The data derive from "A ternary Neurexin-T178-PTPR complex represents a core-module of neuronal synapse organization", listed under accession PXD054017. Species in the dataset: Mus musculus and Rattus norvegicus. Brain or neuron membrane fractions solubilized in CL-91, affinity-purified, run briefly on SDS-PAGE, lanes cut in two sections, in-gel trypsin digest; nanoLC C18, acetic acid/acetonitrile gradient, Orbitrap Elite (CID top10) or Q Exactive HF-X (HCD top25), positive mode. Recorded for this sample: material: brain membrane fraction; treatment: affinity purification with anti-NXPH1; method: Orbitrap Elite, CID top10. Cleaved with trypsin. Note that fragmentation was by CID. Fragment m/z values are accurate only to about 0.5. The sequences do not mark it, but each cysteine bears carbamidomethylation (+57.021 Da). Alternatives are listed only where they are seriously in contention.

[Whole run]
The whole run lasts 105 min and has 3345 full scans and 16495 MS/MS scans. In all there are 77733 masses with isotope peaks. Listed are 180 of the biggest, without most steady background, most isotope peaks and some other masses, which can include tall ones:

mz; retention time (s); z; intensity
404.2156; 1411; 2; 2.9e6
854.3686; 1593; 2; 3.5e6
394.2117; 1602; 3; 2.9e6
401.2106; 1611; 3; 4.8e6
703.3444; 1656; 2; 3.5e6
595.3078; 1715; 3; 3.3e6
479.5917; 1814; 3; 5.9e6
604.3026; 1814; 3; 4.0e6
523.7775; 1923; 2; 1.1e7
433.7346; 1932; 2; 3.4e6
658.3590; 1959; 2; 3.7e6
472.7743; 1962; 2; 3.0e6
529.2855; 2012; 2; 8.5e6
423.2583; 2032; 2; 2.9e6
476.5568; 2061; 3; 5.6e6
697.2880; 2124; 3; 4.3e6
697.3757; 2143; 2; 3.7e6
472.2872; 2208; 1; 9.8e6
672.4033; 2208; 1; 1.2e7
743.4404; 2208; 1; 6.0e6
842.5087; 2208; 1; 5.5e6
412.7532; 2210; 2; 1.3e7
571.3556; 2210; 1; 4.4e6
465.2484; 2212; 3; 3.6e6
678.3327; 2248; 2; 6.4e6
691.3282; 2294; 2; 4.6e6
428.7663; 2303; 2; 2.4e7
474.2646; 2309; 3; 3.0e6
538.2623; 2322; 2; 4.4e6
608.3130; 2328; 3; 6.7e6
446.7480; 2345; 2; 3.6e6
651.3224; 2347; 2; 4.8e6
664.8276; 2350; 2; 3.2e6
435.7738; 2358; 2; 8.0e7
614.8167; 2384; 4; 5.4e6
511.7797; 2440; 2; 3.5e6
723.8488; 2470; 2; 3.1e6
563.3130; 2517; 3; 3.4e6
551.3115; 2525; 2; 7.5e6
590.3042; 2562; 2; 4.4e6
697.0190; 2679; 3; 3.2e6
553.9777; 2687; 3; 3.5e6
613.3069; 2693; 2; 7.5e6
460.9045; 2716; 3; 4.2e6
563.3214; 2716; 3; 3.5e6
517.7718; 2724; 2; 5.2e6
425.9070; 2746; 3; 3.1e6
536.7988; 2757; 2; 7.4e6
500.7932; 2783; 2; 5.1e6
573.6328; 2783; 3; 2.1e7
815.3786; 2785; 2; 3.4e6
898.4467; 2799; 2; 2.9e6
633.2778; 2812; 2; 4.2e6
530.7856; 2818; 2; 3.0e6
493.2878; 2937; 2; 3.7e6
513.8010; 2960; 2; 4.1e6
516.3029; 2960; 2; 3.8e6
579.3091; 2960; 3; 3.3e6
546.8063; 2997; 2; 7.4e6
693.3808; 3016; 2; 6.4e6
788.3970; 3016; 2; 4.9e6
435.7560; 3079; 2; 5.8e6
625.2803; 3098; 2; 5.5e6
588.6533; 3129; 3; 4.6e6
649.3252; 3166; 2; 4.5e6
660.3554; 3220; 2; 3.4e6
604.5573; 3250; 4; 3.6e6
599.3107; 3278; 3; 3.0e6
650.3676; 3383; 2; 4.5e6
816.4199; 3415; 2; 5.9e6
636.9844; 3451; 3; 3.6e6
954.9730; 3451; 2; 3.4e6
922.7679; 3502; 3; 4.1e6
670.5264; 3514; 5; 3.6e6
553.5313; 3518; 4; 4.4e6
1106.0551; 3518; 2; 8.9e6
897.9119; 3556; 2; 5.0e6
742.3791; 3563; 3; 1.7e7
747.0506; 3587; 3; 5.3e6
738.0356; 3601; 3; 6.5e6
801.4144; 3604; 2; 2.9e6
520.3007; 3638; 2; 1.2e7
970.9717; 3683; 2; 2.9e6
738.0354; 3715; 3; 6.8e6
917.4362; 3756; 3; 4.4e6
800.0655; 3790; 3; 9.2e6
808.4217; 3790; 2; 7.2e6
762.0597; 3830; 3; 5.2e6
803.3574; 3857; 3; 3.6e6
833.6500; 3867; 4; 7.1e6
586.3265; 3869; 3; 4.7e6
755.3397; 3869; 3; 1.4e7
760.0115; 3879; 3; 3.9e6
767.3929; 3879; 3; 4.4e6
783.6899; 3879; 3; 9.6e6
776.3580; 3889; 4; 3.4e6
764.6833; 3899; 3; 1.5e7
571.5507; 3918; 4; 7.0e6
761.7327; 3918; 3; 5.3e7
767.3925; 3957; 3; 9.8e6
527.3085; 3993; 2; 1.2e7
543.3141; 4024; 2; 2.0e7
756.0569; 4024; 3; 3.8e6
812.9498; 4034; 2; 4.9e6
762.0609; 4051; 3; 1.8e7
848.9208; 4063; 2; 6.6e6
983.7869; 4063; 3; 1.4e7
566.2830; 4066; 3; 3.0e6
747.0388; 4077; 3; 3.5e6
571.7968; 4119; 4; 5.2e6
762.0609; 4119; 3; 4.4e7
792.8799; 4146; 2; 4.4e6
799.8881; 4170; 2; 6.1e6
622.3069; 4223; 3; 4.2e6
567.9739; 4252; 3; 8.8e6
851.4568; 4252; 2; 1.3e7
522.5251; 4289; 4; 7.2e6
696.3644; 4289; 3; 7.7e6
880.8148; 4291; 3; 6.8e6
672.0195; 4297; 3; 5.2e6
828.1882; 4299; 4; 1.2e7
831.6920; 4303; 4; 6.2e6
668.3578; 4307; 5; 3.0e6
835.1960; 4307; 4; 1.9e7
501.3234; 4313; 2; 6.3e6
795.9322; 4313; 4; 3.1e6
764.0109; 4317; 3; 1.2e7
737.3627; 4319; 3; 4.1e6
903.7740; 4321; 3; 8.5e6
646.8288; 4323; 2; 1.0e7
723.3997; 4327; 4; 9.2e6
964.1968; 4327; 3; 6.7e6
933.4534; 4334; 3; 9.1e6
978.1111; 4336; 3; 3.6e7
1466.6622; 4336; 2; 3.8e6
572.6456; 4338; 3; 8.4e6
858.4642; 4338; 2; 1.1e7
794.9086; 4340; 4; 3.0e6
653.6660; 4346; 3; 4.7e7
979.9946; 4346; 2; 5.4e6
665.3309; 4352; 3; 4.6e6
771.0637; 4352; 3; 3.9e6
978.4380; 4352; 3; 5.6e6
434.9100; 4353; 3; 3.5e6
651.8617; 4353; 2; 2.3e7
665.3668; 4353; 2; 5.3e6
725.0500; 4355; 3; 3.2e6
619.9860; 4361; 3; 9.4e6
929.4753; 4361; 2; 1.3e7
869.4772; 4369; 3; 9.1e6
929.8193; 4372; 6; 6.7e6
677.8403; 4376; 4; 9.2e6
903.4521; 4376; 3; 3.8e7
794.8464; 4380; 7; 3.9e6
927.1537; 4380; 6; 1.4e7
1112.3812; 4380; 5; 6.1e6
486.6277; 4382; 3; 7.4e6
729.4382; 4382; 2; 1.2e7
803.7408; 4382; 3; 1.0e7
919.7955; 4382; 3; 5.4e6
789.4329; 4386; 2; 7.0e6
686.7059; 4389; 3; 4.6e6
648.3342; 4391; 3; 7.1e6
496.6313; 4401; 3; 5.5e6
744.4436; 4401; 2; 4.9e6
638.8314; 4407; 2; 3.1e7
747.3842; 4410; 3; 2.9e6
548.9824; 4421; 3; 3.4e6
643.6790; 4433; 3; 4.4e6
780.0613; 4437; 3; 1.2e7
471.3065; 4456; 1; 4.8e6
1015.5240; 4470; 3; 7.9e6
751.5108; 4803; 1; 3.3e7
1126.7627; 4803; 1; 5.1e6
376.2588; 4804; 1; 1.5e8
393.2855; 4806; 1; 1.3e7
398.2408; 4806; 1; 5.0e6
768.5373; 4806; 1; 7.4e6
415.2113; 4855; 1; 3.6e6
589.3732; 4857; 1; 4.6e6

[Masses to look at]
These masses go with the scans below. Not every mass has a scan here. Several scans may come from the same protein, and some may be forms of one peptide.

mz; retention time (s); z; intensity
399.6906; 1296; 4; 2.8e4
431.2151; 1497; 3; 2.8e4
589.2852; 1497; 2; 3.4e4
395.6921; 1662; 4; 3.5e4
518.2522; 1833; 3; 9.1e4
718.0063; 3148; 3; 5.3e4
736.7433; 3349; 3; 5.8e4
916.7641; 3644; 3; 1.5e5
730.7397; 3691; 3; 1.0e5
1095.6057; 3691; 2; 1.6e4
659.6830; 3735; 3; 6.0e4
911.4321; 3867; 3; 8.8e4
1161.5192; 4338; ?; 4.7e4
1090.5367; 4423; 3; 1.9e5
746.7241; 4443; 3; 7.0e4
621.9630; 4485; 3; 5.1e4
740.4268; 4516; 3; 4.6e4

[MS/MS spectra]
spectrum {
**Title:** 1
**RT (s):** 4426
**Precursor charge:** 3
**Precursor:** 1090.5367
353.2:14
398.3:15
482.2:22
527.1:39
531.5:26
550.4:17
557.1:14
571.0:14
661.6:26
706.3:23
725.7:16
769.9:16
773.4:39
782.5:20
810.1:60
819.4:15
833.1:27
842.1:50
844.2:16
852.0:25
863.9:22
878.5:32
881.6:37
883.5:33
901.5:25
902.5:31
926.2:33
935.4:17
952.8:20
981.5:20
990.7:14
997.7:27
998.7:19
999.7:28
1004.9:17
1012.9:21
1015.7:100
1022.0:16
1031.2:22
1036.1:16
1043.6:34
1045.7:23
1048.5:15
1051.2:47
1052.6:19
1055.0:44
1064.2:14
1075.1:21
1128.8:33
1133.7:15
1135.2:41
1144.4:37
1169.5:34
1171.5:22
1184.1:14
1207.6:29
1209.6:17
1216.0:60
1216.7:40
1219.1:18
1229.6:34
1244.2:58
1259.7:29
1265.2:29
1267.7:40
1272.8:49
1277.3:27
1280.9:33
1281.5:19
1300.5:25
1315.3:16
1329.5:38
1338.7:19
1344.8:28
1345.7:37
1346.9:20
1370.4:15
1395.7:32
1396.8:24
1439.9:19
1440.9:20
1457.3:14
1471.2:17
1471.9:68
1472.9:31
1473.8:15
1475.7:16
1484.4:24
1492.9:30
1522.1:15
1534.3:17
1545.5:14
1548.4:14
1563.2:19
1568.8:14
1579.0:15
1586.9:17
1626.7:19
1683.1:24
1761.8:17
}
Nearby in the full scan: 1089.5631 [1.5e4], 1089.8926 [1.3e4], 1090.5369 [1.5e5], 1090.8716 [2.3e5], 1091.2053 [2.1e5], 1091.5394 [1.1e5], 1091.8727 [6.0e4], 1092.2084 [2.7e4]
Leading candidate: QLQELEDKQN(-nh3)ADISAMQDTINKLENELR - 0.40; or QLQELEDKQ(-nh3)NADISAMQDTINKLENELR - 0.30
Source protein: Neurofilament light polypeptide (Nefl, P08551), if the peptide is right
Annotated peaks for the first candidate:
353.2 b(3)-NH3
531.5 y(4)
557.1 b(9)++
773.4 y(6)
881.6 y(15)++
901.5 y(7)
1015.7 y(8)
1031.2 y(18)++
1128.8 y(9)
1207.6 y(21)++
1209.6 b(10)
1229.6 y(10)
1265.2 y(22)++
1280.9 b(11)
1344.8 y(11)
1370.4 b(24)++
1395.7 b(12)
1396.8 b(12) M+1
1548.4 b(27)++
1586.9 y(13)-NH3
1761.8 y(15)

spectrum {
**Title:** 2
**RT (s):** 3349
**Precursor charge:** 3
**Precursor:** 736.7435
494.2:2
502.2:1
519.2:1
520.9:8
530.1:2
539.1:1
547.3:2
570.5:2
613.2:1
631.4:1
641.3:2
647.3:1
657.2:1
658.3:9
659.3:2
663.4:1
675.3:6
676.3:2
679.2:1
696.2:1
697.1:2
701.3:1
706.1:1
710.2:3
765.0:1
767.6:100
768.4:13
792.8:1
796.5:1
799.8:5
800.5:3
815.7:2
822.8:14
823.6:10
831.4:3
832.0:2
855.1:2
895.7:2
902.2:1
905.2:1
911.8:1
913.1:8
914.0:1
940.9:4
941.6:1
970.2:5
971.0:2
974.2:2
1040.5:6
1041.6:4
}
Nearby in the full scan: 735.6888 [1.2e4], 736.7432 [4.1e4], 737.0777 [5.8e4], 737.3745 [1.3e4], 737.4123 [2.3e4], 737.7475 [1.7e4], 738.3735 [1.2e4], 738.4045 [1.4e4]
Leading candidate: VGINYQPPTVVPGGDLAKVQR - 0.90
Source protein: Tubulin alpha-1A chain (Tuba1a, P68369) (or a close relative)
Annotated peaks:
520.9 y(10)++
570.5 y(11)++
658.3 b(6)-NH3
659.3 b(6)-NH3 M+1
675.3 b(6)
676.3 b(6) M+1
767.6 y(15)++
822.8 y(16)-H2O++ or y(16)-NH3++
913.1 y(17)++
1040.5 y(10)
1041.6 y(10) M+1

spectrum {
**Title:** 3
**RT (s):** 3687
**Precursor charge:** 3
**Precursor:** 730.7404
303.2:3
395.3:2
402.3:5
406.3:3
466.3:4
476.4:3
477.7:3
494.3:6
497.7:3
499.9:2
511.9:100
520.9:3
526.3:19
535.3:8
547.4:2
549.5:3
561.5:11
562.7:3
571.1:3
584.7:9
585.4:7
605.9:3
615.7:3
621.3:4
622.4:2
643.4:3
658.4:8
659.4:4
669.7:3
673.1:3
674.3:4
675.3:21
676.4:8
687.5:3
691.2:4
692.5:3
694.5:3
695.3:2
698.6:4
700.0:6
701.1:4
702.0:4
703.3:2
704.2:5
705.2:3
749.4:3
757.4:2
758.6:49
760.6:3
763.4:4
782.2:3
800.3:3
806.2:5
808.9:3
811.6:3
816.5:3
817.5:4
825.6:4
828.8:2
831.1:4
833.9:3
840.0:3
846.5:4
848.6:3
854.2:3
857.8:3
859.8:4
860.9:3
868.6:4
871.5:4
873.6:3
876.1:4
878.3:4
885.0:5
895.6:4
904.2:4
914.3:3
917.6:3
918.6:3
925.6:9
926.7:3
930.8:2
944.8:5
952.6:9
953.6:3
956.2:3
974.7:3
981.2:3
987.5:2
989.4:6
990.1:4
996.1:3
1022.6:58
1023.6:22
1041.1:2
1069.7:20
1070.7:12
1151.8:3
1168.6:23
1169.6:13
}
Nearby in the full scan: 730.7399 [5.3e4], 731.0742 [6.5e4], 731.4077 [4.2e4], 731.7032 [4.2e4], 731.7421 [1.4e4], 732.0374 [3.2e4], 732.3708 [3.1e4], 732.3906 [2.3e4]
Compared with scan 2, this peptide measures about 18.01 Da lighter. Recurring here: scan 2's b(6). Moved by the same mass, divided by the ion's charge: that scan's y(10) to 1022.6, y(10)++ to 511.9, y(11)++ to 561.5, y(15)++ to 758.6.
Leading candidate: VGINYQPPTVVPGGD(-h2o)LAKVQR - 0.85
Source protein: Tubulin alpha-1A chain (Tuba1a, P68369) (or a close relative)
Annotated peaks:
303.2 y(2)
402.3 y(3)
511.9 y(10)++
526.3 b(10)-H2O++
535.3 b(10)++
547.4 b(5)
561.5 y(11)++
584.7 b(11)++
658.4 b(6)-NH3
659.4 b(6)-NH3 M+1
675.3 b(6)
676.4 b(6) M+1
758.6 y(15)++
811.6 y(7)
868.6 y(8)
925.6 y(9)
926.7 y(9) M+1
1022.6 y(10)
1023.6 y(10) M+1
1069.7 b(10)
1070.7 b(10) M+1
1168.6 b(11)
1169.6 b(11) M+1

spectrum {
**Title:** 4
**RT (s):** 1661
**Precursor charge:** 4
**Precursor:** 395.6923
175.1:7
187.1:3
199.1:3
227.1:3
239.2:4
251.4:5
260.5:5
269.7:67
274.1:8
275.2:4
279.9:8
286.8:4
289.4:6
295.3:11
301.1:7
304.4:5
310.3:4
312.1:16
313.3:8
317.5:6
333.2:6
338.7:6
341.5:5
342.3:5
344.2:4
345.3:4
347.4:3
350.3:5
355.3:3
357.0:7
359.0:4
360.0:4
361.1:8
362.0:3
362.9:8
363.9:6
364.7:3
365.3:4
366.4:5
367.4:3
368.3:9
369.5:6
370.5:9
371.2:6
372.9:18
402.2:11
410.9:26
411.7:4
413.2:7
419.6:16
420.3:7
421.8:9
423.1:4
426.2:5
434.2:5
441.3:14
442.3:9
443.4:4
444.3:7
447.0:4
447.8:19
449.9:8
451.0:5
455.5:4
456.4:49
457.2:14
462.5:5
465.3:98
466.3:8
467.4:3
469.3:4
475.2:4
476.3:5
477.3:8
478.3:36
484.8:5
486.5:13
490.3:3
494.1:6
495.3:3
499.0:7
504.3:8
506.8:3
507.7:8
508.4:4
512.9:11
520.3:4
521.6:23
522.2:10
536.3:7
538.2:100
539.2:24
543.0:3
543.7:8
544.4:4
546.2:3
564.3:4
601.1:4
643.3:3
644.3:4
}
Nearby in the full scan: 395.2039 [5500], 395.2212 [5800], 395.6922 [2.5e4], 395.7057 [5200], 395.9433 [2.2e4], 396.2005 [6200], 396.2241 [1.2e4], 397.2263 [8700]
Leading candidate: KLHDMGCSLPEHR - 0.99
Source protein: Rho GTPase-activating protein 32 (Arhgap32, Q811P8)
Annotated peaks:
175.1 y(1)
269.7 y(4)++
312.1 y(2)
421.8 b(7)++
441.3 y(3)
456.4 b(8)-H2O++
465.3 b(8)++
478.3 y(8)++
512.9 b(9)-H2O++
522.2 b(9)++
538.2 y(4)
539.2 y(4) M+1

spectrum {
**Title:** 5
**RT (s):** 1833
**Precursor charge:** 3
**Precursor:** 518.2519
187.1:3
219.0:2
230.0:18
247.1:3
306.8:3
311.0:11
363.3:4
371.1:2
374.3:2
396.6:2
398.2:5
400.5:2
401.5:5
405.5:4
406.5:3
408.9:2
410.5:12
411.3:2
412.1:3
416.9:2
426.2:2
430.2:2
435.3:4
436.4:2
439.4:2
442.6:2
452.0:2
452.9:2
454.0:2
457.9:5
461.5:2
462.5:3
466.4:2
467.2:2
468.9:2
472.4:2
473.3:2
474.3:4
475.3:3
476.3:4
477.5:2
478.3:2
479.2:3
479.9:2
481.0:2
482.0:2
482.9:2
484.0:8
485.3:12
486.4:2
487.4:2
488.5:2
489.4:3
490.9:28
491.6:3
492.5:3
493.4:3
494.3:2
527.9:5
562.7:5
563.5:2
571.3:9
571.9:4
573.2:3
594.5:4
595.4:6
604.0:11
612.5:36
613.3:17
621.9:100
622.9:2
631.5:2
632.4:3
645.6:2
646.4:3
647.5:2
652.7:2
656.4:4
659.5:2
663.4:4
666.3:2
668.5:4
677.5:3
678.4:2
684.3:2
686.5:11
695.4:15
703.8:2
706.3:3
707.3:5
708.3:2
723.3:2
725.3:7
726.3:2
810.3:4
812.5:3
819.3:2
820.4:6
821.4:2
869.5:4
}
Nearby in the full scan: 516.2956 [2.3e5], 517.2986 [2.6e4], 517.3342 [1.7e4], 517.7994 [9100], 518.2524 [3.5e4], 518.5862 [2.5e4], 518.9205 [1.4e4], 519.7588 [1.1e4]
Leading candidate: YM(ox)TSGQGSLTLNHK - 0.99
Source protein: Rho GTPase-activating protein 32 (Arhgap32, Q811P8)
Annotated peaks:
311.0 b(2)
398.2 y(3)
412.1 b(3)
571.3 y(11)++
612.5 y(5)
613.3 y(5) M+1
621.9 y(12)++
686.5 y(13)-H2O++
725.3 y(6)
726.3 y(6) M+1
812.5 y(7)
869.5 y(8)

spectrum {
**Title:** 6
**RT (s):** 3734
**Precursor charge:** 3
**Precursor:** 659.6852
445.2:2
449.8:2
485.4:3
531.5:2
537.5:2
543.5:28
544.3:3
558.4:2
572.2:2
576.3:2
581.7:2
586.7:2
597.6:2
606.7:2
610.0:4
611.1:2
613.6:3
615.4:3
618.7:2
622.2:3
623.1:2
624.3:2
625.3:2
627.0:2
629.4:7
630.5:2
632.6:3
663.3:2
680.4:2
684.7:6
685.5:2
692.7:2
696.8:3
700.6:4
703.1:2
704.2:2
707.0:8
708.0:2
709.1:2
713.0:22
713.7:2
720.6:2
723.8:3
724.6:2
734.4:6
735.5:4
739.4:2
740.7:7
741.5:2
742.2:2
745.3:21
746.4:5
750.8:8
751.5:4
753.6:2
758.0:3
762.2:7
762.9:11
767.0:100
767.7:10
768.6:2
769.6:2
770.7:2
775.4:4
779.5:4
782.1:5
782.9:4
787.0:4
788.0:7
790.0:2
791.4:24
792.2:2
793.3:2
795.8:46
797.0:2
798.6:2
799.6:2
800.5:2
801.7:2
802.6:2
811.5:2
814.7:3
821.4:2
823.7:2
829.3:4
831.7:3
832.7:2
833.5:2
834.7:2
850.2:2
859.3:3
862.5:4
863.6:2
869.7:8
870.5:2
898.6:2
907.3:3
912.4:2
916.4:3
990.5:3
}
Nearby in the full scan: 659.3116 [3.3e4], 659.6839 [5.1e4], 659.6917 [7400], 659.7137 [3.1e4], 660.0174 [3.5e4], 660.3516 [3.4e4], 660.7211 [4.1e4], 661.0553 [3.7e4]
Leading candidate: M(ox)LALALAESAQQASSQTLK - 0.98
Source protein: Rho GTPase-activating protein 32 (Arhgap32, Q811P8)
Annotated peaks:
576.3 y(5)
629.4 b(6)
630.5 b(6) M+1
734.4 y(7)
735.5 y(7) M+1
745.3 b(15)++
767.0 y(15)++
862.5 y(8)
863.6 y(8) M+1
990.5 y(9)

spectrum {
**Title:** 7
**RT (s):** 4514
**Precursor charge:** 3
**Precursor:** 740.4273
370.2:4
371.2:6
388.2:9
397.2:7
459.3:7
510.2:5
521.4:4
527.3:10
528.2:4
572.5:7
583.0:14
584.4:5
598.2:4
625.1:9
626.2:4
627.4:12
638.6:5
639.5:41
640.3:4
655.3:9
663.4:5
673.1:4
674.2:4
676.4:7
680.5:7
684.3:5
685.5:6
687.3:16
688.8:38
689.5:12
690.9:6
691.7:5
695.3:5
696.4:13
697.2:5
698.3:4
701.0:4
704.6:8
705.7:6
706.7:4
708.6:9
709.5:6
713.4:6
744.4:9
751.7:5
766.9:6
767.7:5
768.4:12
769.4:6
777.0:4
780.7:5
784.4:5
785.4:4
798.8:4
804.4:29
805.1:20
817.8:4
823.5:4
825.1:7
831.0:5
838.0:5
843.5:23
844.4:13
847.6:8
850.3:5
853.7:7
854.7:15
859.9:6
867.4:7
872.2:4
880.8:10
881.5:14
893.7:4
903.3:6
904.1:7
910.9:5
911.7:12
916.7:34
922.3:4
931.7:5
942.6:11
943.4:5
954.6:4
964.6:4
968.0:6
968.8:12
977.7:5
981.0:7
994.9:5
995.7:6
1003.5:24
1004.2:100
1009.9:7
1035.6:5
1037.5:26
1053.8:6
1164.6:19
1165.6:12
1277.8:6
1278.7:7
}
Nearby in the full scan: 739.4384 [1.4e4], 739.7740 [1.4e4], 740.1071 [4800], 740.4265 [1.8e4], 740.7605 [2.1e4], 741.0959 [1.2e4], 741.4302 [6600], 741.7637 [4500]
Leading candidate: N(deam)GQLIQLPVAEIVVGDIAQIK - 0.85; or NGQ(deam)LIQLPVAEIVVGDIAQIK - 0.10
Source protein: Plasma membrane calcium-transporting ATPase 4 (Atp2b4, Q6Q477)
Annotated peaks for the first candidate:
370.2 y(3)-H2O
371.2 y(3)-NH3
388.2 y(3)
397.2 b(4)-NH3
459.3 y(4)
510.2 b(5)-NH3
527.3 b(5)
528.2 b(5) M+1
572.5 y(5)
583.0 b(11)++
627.4 a(6)
639.5 b(12)++
655.3 b(6)
687.3 y(6)
688.8 b(13)++
744.4 y(7)
768.4 b(7)
769.4 b(7) M+1
843.5 y(8)
844.4 y(8) M+1
881.5 b(17)++
916.7 b(18)++
942.6 y(9)
943.4 y(9) M+1
964.6 b(9)
1035.6 b(10)
1037.5 b(20)++
1164.6 b(11)
1165.6 b(11) M+1
1277.8 b(12)

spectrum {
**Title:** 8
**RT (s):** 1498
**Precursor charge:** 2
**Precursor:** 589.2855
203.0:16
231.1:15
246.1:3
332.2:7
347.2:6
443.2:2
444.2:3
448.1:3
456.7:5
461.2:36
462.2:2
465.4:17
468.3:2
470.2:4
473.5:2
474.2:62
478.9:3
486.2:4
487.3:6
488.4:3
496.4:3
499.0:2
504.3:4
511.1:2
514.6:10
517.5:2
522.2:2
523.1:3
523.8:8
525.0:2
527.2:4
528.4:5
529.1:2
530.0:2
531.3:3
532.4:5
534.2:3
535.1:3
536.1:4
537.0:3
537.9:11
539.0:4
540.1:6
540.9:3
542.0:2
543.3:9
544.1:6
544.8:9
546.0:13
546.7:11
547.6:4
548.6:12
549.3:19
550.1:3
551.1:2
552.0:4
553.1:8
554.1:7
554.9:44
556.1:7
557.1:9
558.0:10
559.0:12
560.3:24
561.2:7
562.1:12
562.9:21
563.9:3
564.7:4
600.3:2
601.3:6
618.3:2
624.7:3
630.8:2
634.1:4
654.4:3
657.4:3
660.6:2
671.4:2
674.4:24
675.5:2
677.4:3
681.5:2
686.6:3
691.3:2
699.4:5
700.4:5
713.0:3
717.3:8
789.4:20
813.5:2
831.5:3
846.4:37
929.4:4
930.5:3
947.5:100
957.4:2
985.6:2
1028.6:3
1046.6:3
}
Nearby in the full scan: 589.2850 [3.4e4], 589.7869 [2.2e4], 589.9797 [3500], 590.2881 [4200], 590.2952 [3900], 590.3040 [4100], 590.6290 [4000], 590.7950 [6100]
Leading candidate: MVTGDNVNTAR - 0.99
Source protein: Plasma membrane calcium-transporting ATPase 4 (Atp2b4, Q6Q477)
Annotated peaks:
203.0 a(2)
231.1 b(2)
246.1 y(2)
332.2 b(3)
347.2 y(3)
444.2 y(4)-NH3
461.2 y(4)
462.2 y(4) M+1
465.4 y(9)-H2O++
474.2 y(9)++
486.2 b(5)-H2O
504.3 b(5)
523.8 y(10)++
543.3 y(5)-NH3
560.3 y(5)
561.2 y(5) M+1
600.3 b(6)-H2O
601.3 b(6)-NH3
618.3 b(6)
674.4 y(6)
675.5 y(6) M+1
699.4 b(7)-H2O
717.3 b(7)
789.4 y(7)
831.5 b(8)
846.4 y(8)
929.4 y(9)-H2O
947.5 y(9)
1046.6 y(10)

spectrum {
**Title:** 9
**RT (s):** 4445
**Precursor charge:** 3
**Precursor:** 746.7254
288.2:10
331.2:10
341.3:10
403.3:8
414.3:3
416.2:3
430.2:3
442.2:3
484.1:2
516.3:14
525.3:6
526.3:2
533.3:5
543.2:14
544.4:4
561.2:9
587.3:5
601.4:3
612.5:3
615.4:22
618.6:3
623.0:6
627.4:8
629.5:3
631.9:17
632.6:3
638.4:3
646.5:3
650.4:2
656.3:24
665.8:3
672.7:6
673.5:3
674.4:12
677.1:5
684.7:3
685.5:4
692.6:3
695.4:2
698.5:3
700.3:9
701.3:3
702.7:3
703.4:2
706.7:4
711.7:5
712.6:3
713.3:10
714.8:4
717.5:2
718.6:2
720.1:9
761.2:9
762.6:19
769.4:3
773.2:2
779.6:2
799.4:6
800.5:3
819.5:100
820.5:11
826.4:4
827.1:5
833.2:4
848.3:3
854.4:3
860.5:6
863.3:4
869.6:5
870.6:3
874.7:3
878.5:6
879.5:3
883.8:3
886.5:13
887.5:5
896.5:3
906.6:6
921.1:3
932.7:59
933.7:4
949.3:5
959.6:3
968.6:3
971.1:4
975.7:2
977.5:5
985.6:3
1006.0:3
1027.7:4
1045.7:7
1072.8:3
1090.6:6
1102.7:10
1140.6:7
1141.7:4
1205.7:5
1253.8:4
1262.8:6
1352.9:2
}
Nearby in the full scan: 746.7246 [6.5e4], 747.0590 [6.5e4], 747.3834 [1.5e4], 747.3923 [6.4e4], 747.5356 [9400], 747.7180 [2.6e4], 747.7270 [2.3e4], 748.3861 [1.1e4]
Leading candidate: APDELTLEVGDIVSVIDMPPK - 0.90
Source protein: Rho GTPase-activating protein 32 (Arhgap32, Q811P8)
Annotated peaks:
341.3 y(3)
587.3 y(5)
627.4 b(6) or b(12)++
685.5 y(13)++
700.3 y(6)
701.3 y(6) M+1
761.2 b(15)-H2O++
886.5 y(8)
887.5 y(8) M+1
985.6 y(9)
1140.6 b(11)
1141.7 b(11) M+1

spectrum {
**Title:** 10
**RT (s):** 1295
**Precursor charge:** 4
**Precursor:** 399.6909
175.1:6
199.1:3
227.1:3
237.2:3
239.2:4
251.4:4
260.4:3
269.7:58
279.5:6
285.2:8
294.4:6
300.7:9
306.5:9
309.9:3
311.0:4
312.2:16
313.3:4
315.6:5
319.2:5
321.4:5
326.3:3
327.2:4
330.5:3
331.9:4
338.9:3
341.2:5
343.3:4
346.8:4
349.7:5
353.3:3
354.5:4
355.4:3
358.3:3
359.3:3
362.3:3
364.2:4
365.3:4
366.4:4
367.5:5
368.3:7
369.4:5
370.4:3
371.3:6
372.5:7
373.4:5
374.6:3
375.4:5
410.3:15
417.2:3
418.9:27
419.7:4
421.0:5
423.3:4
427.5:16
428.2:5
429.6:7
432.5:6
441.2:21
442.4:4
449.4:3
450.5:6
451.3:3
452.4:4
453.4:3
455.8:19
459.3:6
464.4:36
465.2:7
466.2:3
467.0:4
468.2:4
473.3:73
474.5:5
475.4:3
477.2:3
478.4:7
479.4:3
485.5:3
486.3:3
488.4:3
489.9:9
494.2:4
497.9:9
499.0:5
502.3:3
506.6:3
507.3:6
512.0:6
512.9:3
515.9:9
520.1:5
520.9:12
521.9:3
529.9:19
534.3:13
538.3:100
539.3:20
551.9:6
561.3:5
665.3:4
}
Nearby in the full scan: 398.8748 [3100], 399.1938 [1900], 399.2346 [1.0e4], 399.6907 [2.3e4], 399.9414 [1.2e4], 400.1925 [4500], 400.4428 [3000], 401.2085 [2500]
Against scan 4, the neutral mass is about 15.99 Da heavier. Recurring here: that scan's y(1), y(2), y(3), y(4) and y(4)++. Moved by the same mass, divided by the ion's charge: that scan's b(8)++ to 473.3, b(9)++ to 529.9.
Leading candidate: KLHDM(ox)GCSLPEHR - 0.99
Source protein: Rho GTPase-activating protein 32 (Arhgap32, Q811P8)
Annotated peaks:
175.1 y(1)
269.7 y(4)++
312.2 y(2)
441.2 y(3)
442.4 y(3) M+1
464.4 b(8)-H2O++
473.3 b(8)++
489.9 y(12)+++
494.2 b(4)
520.9 b(9)-H2O++
529.9 b(9)++
538.3 y(4)
539.3 y(4) M+1

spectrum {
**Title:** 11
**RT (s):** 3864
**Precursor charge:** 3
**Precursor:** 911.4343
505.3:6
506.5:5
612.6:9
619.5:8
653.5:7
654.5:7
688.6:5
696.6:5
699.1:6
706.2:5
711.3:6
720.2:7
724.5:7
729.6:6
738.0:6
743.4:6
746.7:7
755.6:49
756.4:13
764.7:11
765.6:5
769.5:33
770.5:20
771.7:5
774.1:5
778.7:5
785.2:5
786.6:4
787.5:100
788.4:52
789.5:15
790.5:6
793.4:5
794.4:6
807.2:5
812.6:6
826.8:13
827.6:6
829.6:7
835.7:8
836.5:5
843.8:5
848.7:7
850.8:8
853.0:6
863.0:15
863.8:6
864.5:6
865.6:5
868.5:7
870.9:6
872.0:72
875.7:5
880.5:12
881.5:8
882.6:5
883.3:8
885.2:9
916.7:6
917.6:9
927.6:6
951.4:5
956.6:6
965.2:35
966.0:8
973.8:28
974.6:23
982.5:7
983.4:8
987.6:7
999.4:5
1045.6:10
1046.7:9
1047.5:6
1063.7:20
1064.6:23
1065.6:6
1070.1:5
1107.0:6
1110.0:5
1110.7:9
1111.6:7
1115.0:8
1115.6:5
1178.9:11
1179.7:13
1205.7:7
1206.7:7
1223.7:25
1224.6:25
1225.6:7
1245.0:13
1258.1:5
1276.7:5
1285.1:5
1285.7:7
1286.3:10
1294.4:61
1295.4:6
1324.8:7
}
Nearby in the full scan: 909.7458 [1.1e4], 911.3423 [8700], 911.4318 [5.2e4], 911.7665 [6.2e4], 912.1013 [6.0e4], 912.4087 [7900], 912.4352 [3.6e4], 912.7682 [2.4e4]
Leading candidate: no peptide assigned

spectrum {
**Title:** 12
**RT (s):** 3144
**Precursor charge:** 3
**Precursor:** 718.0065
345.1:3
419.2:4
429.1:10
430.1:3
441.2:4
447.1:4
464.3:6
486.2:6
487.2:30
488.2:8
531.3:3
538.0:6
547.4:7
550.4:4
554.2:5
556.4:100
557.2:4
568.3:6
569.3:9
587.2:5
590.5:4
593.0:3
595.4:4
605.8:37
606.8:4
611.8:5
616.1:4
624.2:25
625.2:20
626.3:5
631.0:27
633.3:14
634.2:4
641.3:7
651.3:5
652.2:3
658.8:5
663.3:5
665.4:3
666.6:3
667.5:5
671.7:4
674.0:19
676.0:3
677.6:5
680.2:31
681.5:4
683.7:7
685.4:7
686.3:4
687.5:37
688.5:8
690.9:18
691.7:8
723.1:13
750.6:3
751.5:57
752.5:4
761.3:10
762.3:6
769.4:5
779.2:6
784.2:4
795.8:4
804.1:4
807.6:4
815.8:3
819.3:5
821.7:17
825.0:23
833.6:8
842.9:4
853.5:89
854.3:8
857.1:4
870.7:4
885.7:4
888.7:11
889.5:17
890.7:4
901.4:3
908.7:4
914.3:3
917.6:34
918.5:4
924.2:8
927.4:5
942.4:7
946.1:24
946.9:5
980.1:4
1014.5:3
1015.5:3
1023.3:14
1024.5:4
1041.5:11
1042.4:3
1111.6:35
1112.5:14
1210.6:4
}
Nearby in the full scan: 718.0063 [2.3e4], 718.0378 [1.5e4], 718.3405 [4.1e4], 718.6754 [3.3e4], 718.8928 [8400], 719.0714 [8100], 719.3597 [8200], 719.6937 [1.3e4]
Leading candidate: GGFGGAGM(ox)GAYVPSGFVHPQSR - 0.99
Source protein: Rho GTPase-activating protein 32 (Arhgap32, Q811P8)
Annotated peaks:
429.1 b(6)-H2O
430.1 b(6)-H2O M+1
447.1 b(6)
487.2 y(4)
488.2 y(4) M+1
556.4 y(10)++
605.8 y(11)++
624.2 y(5)
631.0 y(19)+++
651.3 b(8)
680.2 y(20)+++
687.5 y(12)++
723.1 y(13)++ or y(6)
751.5 y(14)++
761.3 b(10)-H2O
762.3 b(10)-H2O M+1
779.2 b(10)
825.0 y(15)++
853.5 y(16)++
888.7 y(17)++
917.6 y(18)++
924.2 b(11)-H2O
927.4 y(8)
942.4 b(11)
946.1 y(19)++ or b(20)++
1014.5 y(9)
1023.3 b(12)-H2O
1024.5 b(12)-H2O M+1
1041.5 b(12)
1042.4 b(12) M+1
1111.6 y(10)
1112.5 y(10) M+1
1210.6 y(11)

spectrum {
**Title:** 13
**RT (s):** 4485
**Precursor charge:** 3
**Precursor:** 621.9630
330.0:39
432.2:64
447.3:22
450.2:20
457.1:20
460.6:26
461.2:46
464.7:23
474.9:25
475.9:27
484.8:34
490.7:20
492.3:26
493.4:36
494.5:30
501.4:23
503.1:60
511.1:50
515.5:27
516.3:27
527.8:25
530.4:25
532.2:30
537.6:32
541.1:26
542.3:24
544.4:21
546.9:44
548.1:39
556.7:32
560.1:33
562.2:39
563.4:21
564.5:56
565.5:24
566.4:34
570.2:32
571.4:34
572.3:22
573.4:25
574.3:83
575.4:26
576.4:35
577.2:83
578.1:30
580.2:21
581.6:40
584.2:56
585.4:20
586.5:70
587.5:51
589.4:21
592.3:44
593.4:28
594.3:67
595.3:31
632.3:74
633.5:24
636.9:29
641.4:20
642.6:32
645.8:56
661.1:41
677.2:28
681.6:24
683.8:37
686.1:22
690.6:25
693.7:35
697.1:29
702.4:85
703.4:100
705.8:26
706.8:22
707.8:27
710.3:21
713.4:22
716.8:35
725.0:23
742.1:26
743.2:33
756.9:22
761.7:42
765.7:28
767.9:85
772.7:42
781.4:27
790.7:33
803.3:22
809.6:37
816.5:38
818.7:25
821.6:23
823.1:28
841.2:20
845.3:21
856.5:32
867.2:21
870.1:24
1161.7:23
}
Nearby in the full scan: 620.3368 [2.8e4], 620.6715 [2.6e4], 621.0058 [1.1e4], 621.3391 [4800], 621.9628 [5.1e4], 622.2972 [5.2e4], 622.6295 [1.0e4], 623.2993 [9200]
Leading candidate: no peptide assigned

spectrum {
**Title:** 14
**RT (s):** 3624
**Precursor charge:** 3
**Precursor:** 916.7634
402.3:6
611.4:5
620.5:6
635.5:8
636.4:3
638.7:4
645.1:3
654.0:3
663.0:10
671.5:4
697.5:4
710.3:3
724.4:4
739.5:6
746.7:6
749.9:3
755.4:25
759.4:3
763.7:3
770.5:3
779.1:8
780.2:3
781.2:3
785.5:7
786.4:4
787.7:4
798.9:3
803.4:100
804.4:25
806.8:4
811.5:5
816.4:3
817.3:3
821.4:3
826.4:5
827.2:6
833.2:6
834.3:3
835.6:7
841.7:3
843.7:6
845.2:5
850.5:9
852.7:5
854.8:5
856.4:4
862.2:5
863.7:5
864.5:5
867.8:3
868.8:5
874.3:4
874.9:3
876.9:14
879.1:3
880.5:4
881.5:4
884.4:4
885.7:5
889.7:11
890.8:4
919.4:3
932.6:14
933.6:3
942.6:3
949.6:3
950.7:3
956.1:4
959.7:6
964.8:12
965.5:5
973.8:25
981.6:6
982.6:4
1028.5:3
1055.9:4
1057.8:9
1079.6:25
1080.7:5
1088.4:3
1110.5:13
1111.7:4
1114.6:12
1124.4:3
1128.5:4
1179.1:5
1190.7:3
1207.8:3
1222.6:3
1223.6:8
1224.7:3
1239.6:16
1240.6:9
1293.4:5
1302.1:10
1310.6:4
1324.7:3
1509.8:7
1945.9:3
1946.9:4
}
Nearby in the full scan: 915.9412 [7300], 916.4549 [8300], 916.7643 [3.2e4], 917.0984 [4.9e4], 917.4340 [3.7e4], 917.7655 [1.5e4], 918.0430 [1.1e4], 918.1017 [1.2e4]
Leading candidate: AYHE(-h2o)QLSVAEITNACFEPANQM(ox)VK - 0.70; or AYHEQLS(-h2o)VAEITNACFEPANQM(ox)VK - 0.10
Source protein: Tubulin alpha-1A chain (Tuba1a, P68369) (or a close relative), if the peptide is right
Annotated peaks for the first candidate:
402.3 y(7)++
611.4 b(5)
635.5 y(5)
636.4 y(5) M+1
663.0 b(12)++
724.4 b(6)
755.4 b(14)++
803.4 y(7)
804.4 y(7) M+1
835.6 b(15)++
932.6 y(8)
933.6 y(8) M+1
964.8 b(17)-H2O++ or b(17)-NH3++
973.8 b(17)++
981.6 b(9)
982.6 b(9) M+1
1057.8 b(19)++
1079.6 y(9)
1080.7 y(9) M+1
1110.5 b(10)
1111.7 b(10) M+1
1114.6 b(20)++
1222.6 y(10)-NH3
1223.6 b(11)
1224.7 b(11) M+1
1239.6 y(10)
1240.6 y(10) M+1
1302.1 b(23)++
1310.6 y(11)
1324.7 b(12)
1509.8 b(14)
1945.9 b(17)
1946.9 b(17) M+1

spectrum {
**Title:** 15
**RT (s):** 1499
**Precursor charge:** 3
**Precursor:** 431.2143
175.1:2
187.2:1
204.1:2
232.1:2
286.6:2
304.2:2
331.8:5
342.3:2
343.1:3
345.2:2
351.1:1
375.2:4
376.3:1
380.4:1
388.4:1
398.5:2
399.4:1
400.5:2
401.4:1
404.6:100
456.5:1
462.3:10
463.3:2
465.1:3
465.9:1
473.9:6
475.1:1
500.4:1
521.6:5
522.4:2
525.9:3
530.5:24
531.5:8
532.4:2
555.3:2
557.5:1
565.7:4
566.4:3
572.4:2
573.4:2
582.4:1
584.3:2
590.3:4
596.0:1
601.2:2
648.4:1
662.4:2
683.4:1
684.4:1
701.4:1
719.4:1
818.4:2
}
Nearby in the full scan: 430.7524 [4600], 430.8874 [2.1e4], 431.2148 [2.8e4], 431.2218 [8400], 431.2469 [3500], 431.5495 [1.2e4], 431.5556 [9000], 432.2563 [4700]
Leading candidate: CAIKVEQSAER isolated at M+1 - 0.70; or CAIKVEQ(deam)SAER - 0.15
Source protein: AP-2 complex subunit beta (Ap2b1, Q9DBG3) (or a close relative)
Annotated peaks for the first candidate:
204.1 a(2)
342.3 b(6)-H2O++
345.2 b(3)
375.2 y(3)
376.3 y(3) M+1
462.3 y(4)
463.3 y(4) M+1
473.9 y(8)++
530.5 y(9)++
565.7 y(10)++
590.3 y(5)

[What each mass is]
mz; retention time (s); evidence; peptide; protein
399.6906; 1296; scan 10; KLHDM(ox)GCSLPEHR; Arhgap32
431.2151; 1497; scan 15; CAIKVEQSAER isolated at M+1 (uncertain); Ap2b1 (or a close relative)
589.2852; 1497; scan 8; MVTGDNVNTAR; Atp2b4
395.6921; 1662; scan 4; KLHDMGCSLPEHR; Arhgap32
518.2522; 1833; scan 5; YM(ox)TSGQGSLTLNHK; Arhgap32
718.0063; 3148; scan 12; GGFGGAGM(ox)GAYVPSGFVHPQSR; Arhgap32
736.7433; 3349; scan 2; VGINYQPPTVVPGGDLAKVQR; Tuba1a (or a close relative)
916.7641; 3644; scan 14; AYHE(-h2o)QLSVAEITNACFEPANQM(ox)VK (uncertain); Tuba1a (or a close relative), if the peptide is right
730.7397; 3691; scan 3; VGINYQPPTVVPGGD(-h2o)LAKVQR; Tuba1a (or a close relative)
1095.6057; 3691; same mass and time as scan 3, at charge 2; VGINYQPPTVVPGGD(-h2o)LAKVQR; Tuba1a (or a close relative)
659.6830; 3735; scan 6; M(ox)LALALAESAQQASSQTLK; Arhgap32
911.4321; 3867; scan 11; unknown; -
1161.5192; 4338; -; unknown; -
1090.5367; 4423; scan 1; QLQELEDKQN(-nh3)ADISAMQDTINKLENELR (only a guess); Nefl, if the peptide is right
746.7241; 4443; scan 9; APDELTLEVGDIVSVIDMPPK; Arhgap32
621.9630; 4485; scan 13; unknown; -
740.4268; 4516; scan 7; N(deam)GQLIQLPVAEIVVGDIAQIK (site uncertain); Atp2b4

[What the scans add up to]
- Scans 4, 5, 6, 9, 10 and 12: 5 peptides of Rho GTPase-activating protein 32 (Arhgap32, Q811P8). These scans cover residues 274-294, 1044-1062, 1869-1881, 1929-1942 and 2040-2061 of its 2089 residues.
- Scans 7 and 8: 2 peptides of Plasma membrane calcium-transporting ATPase 4 (Atp2b4, Q6Q477). These scans cover residues 195-215 and 695-705 of its 1205 residues.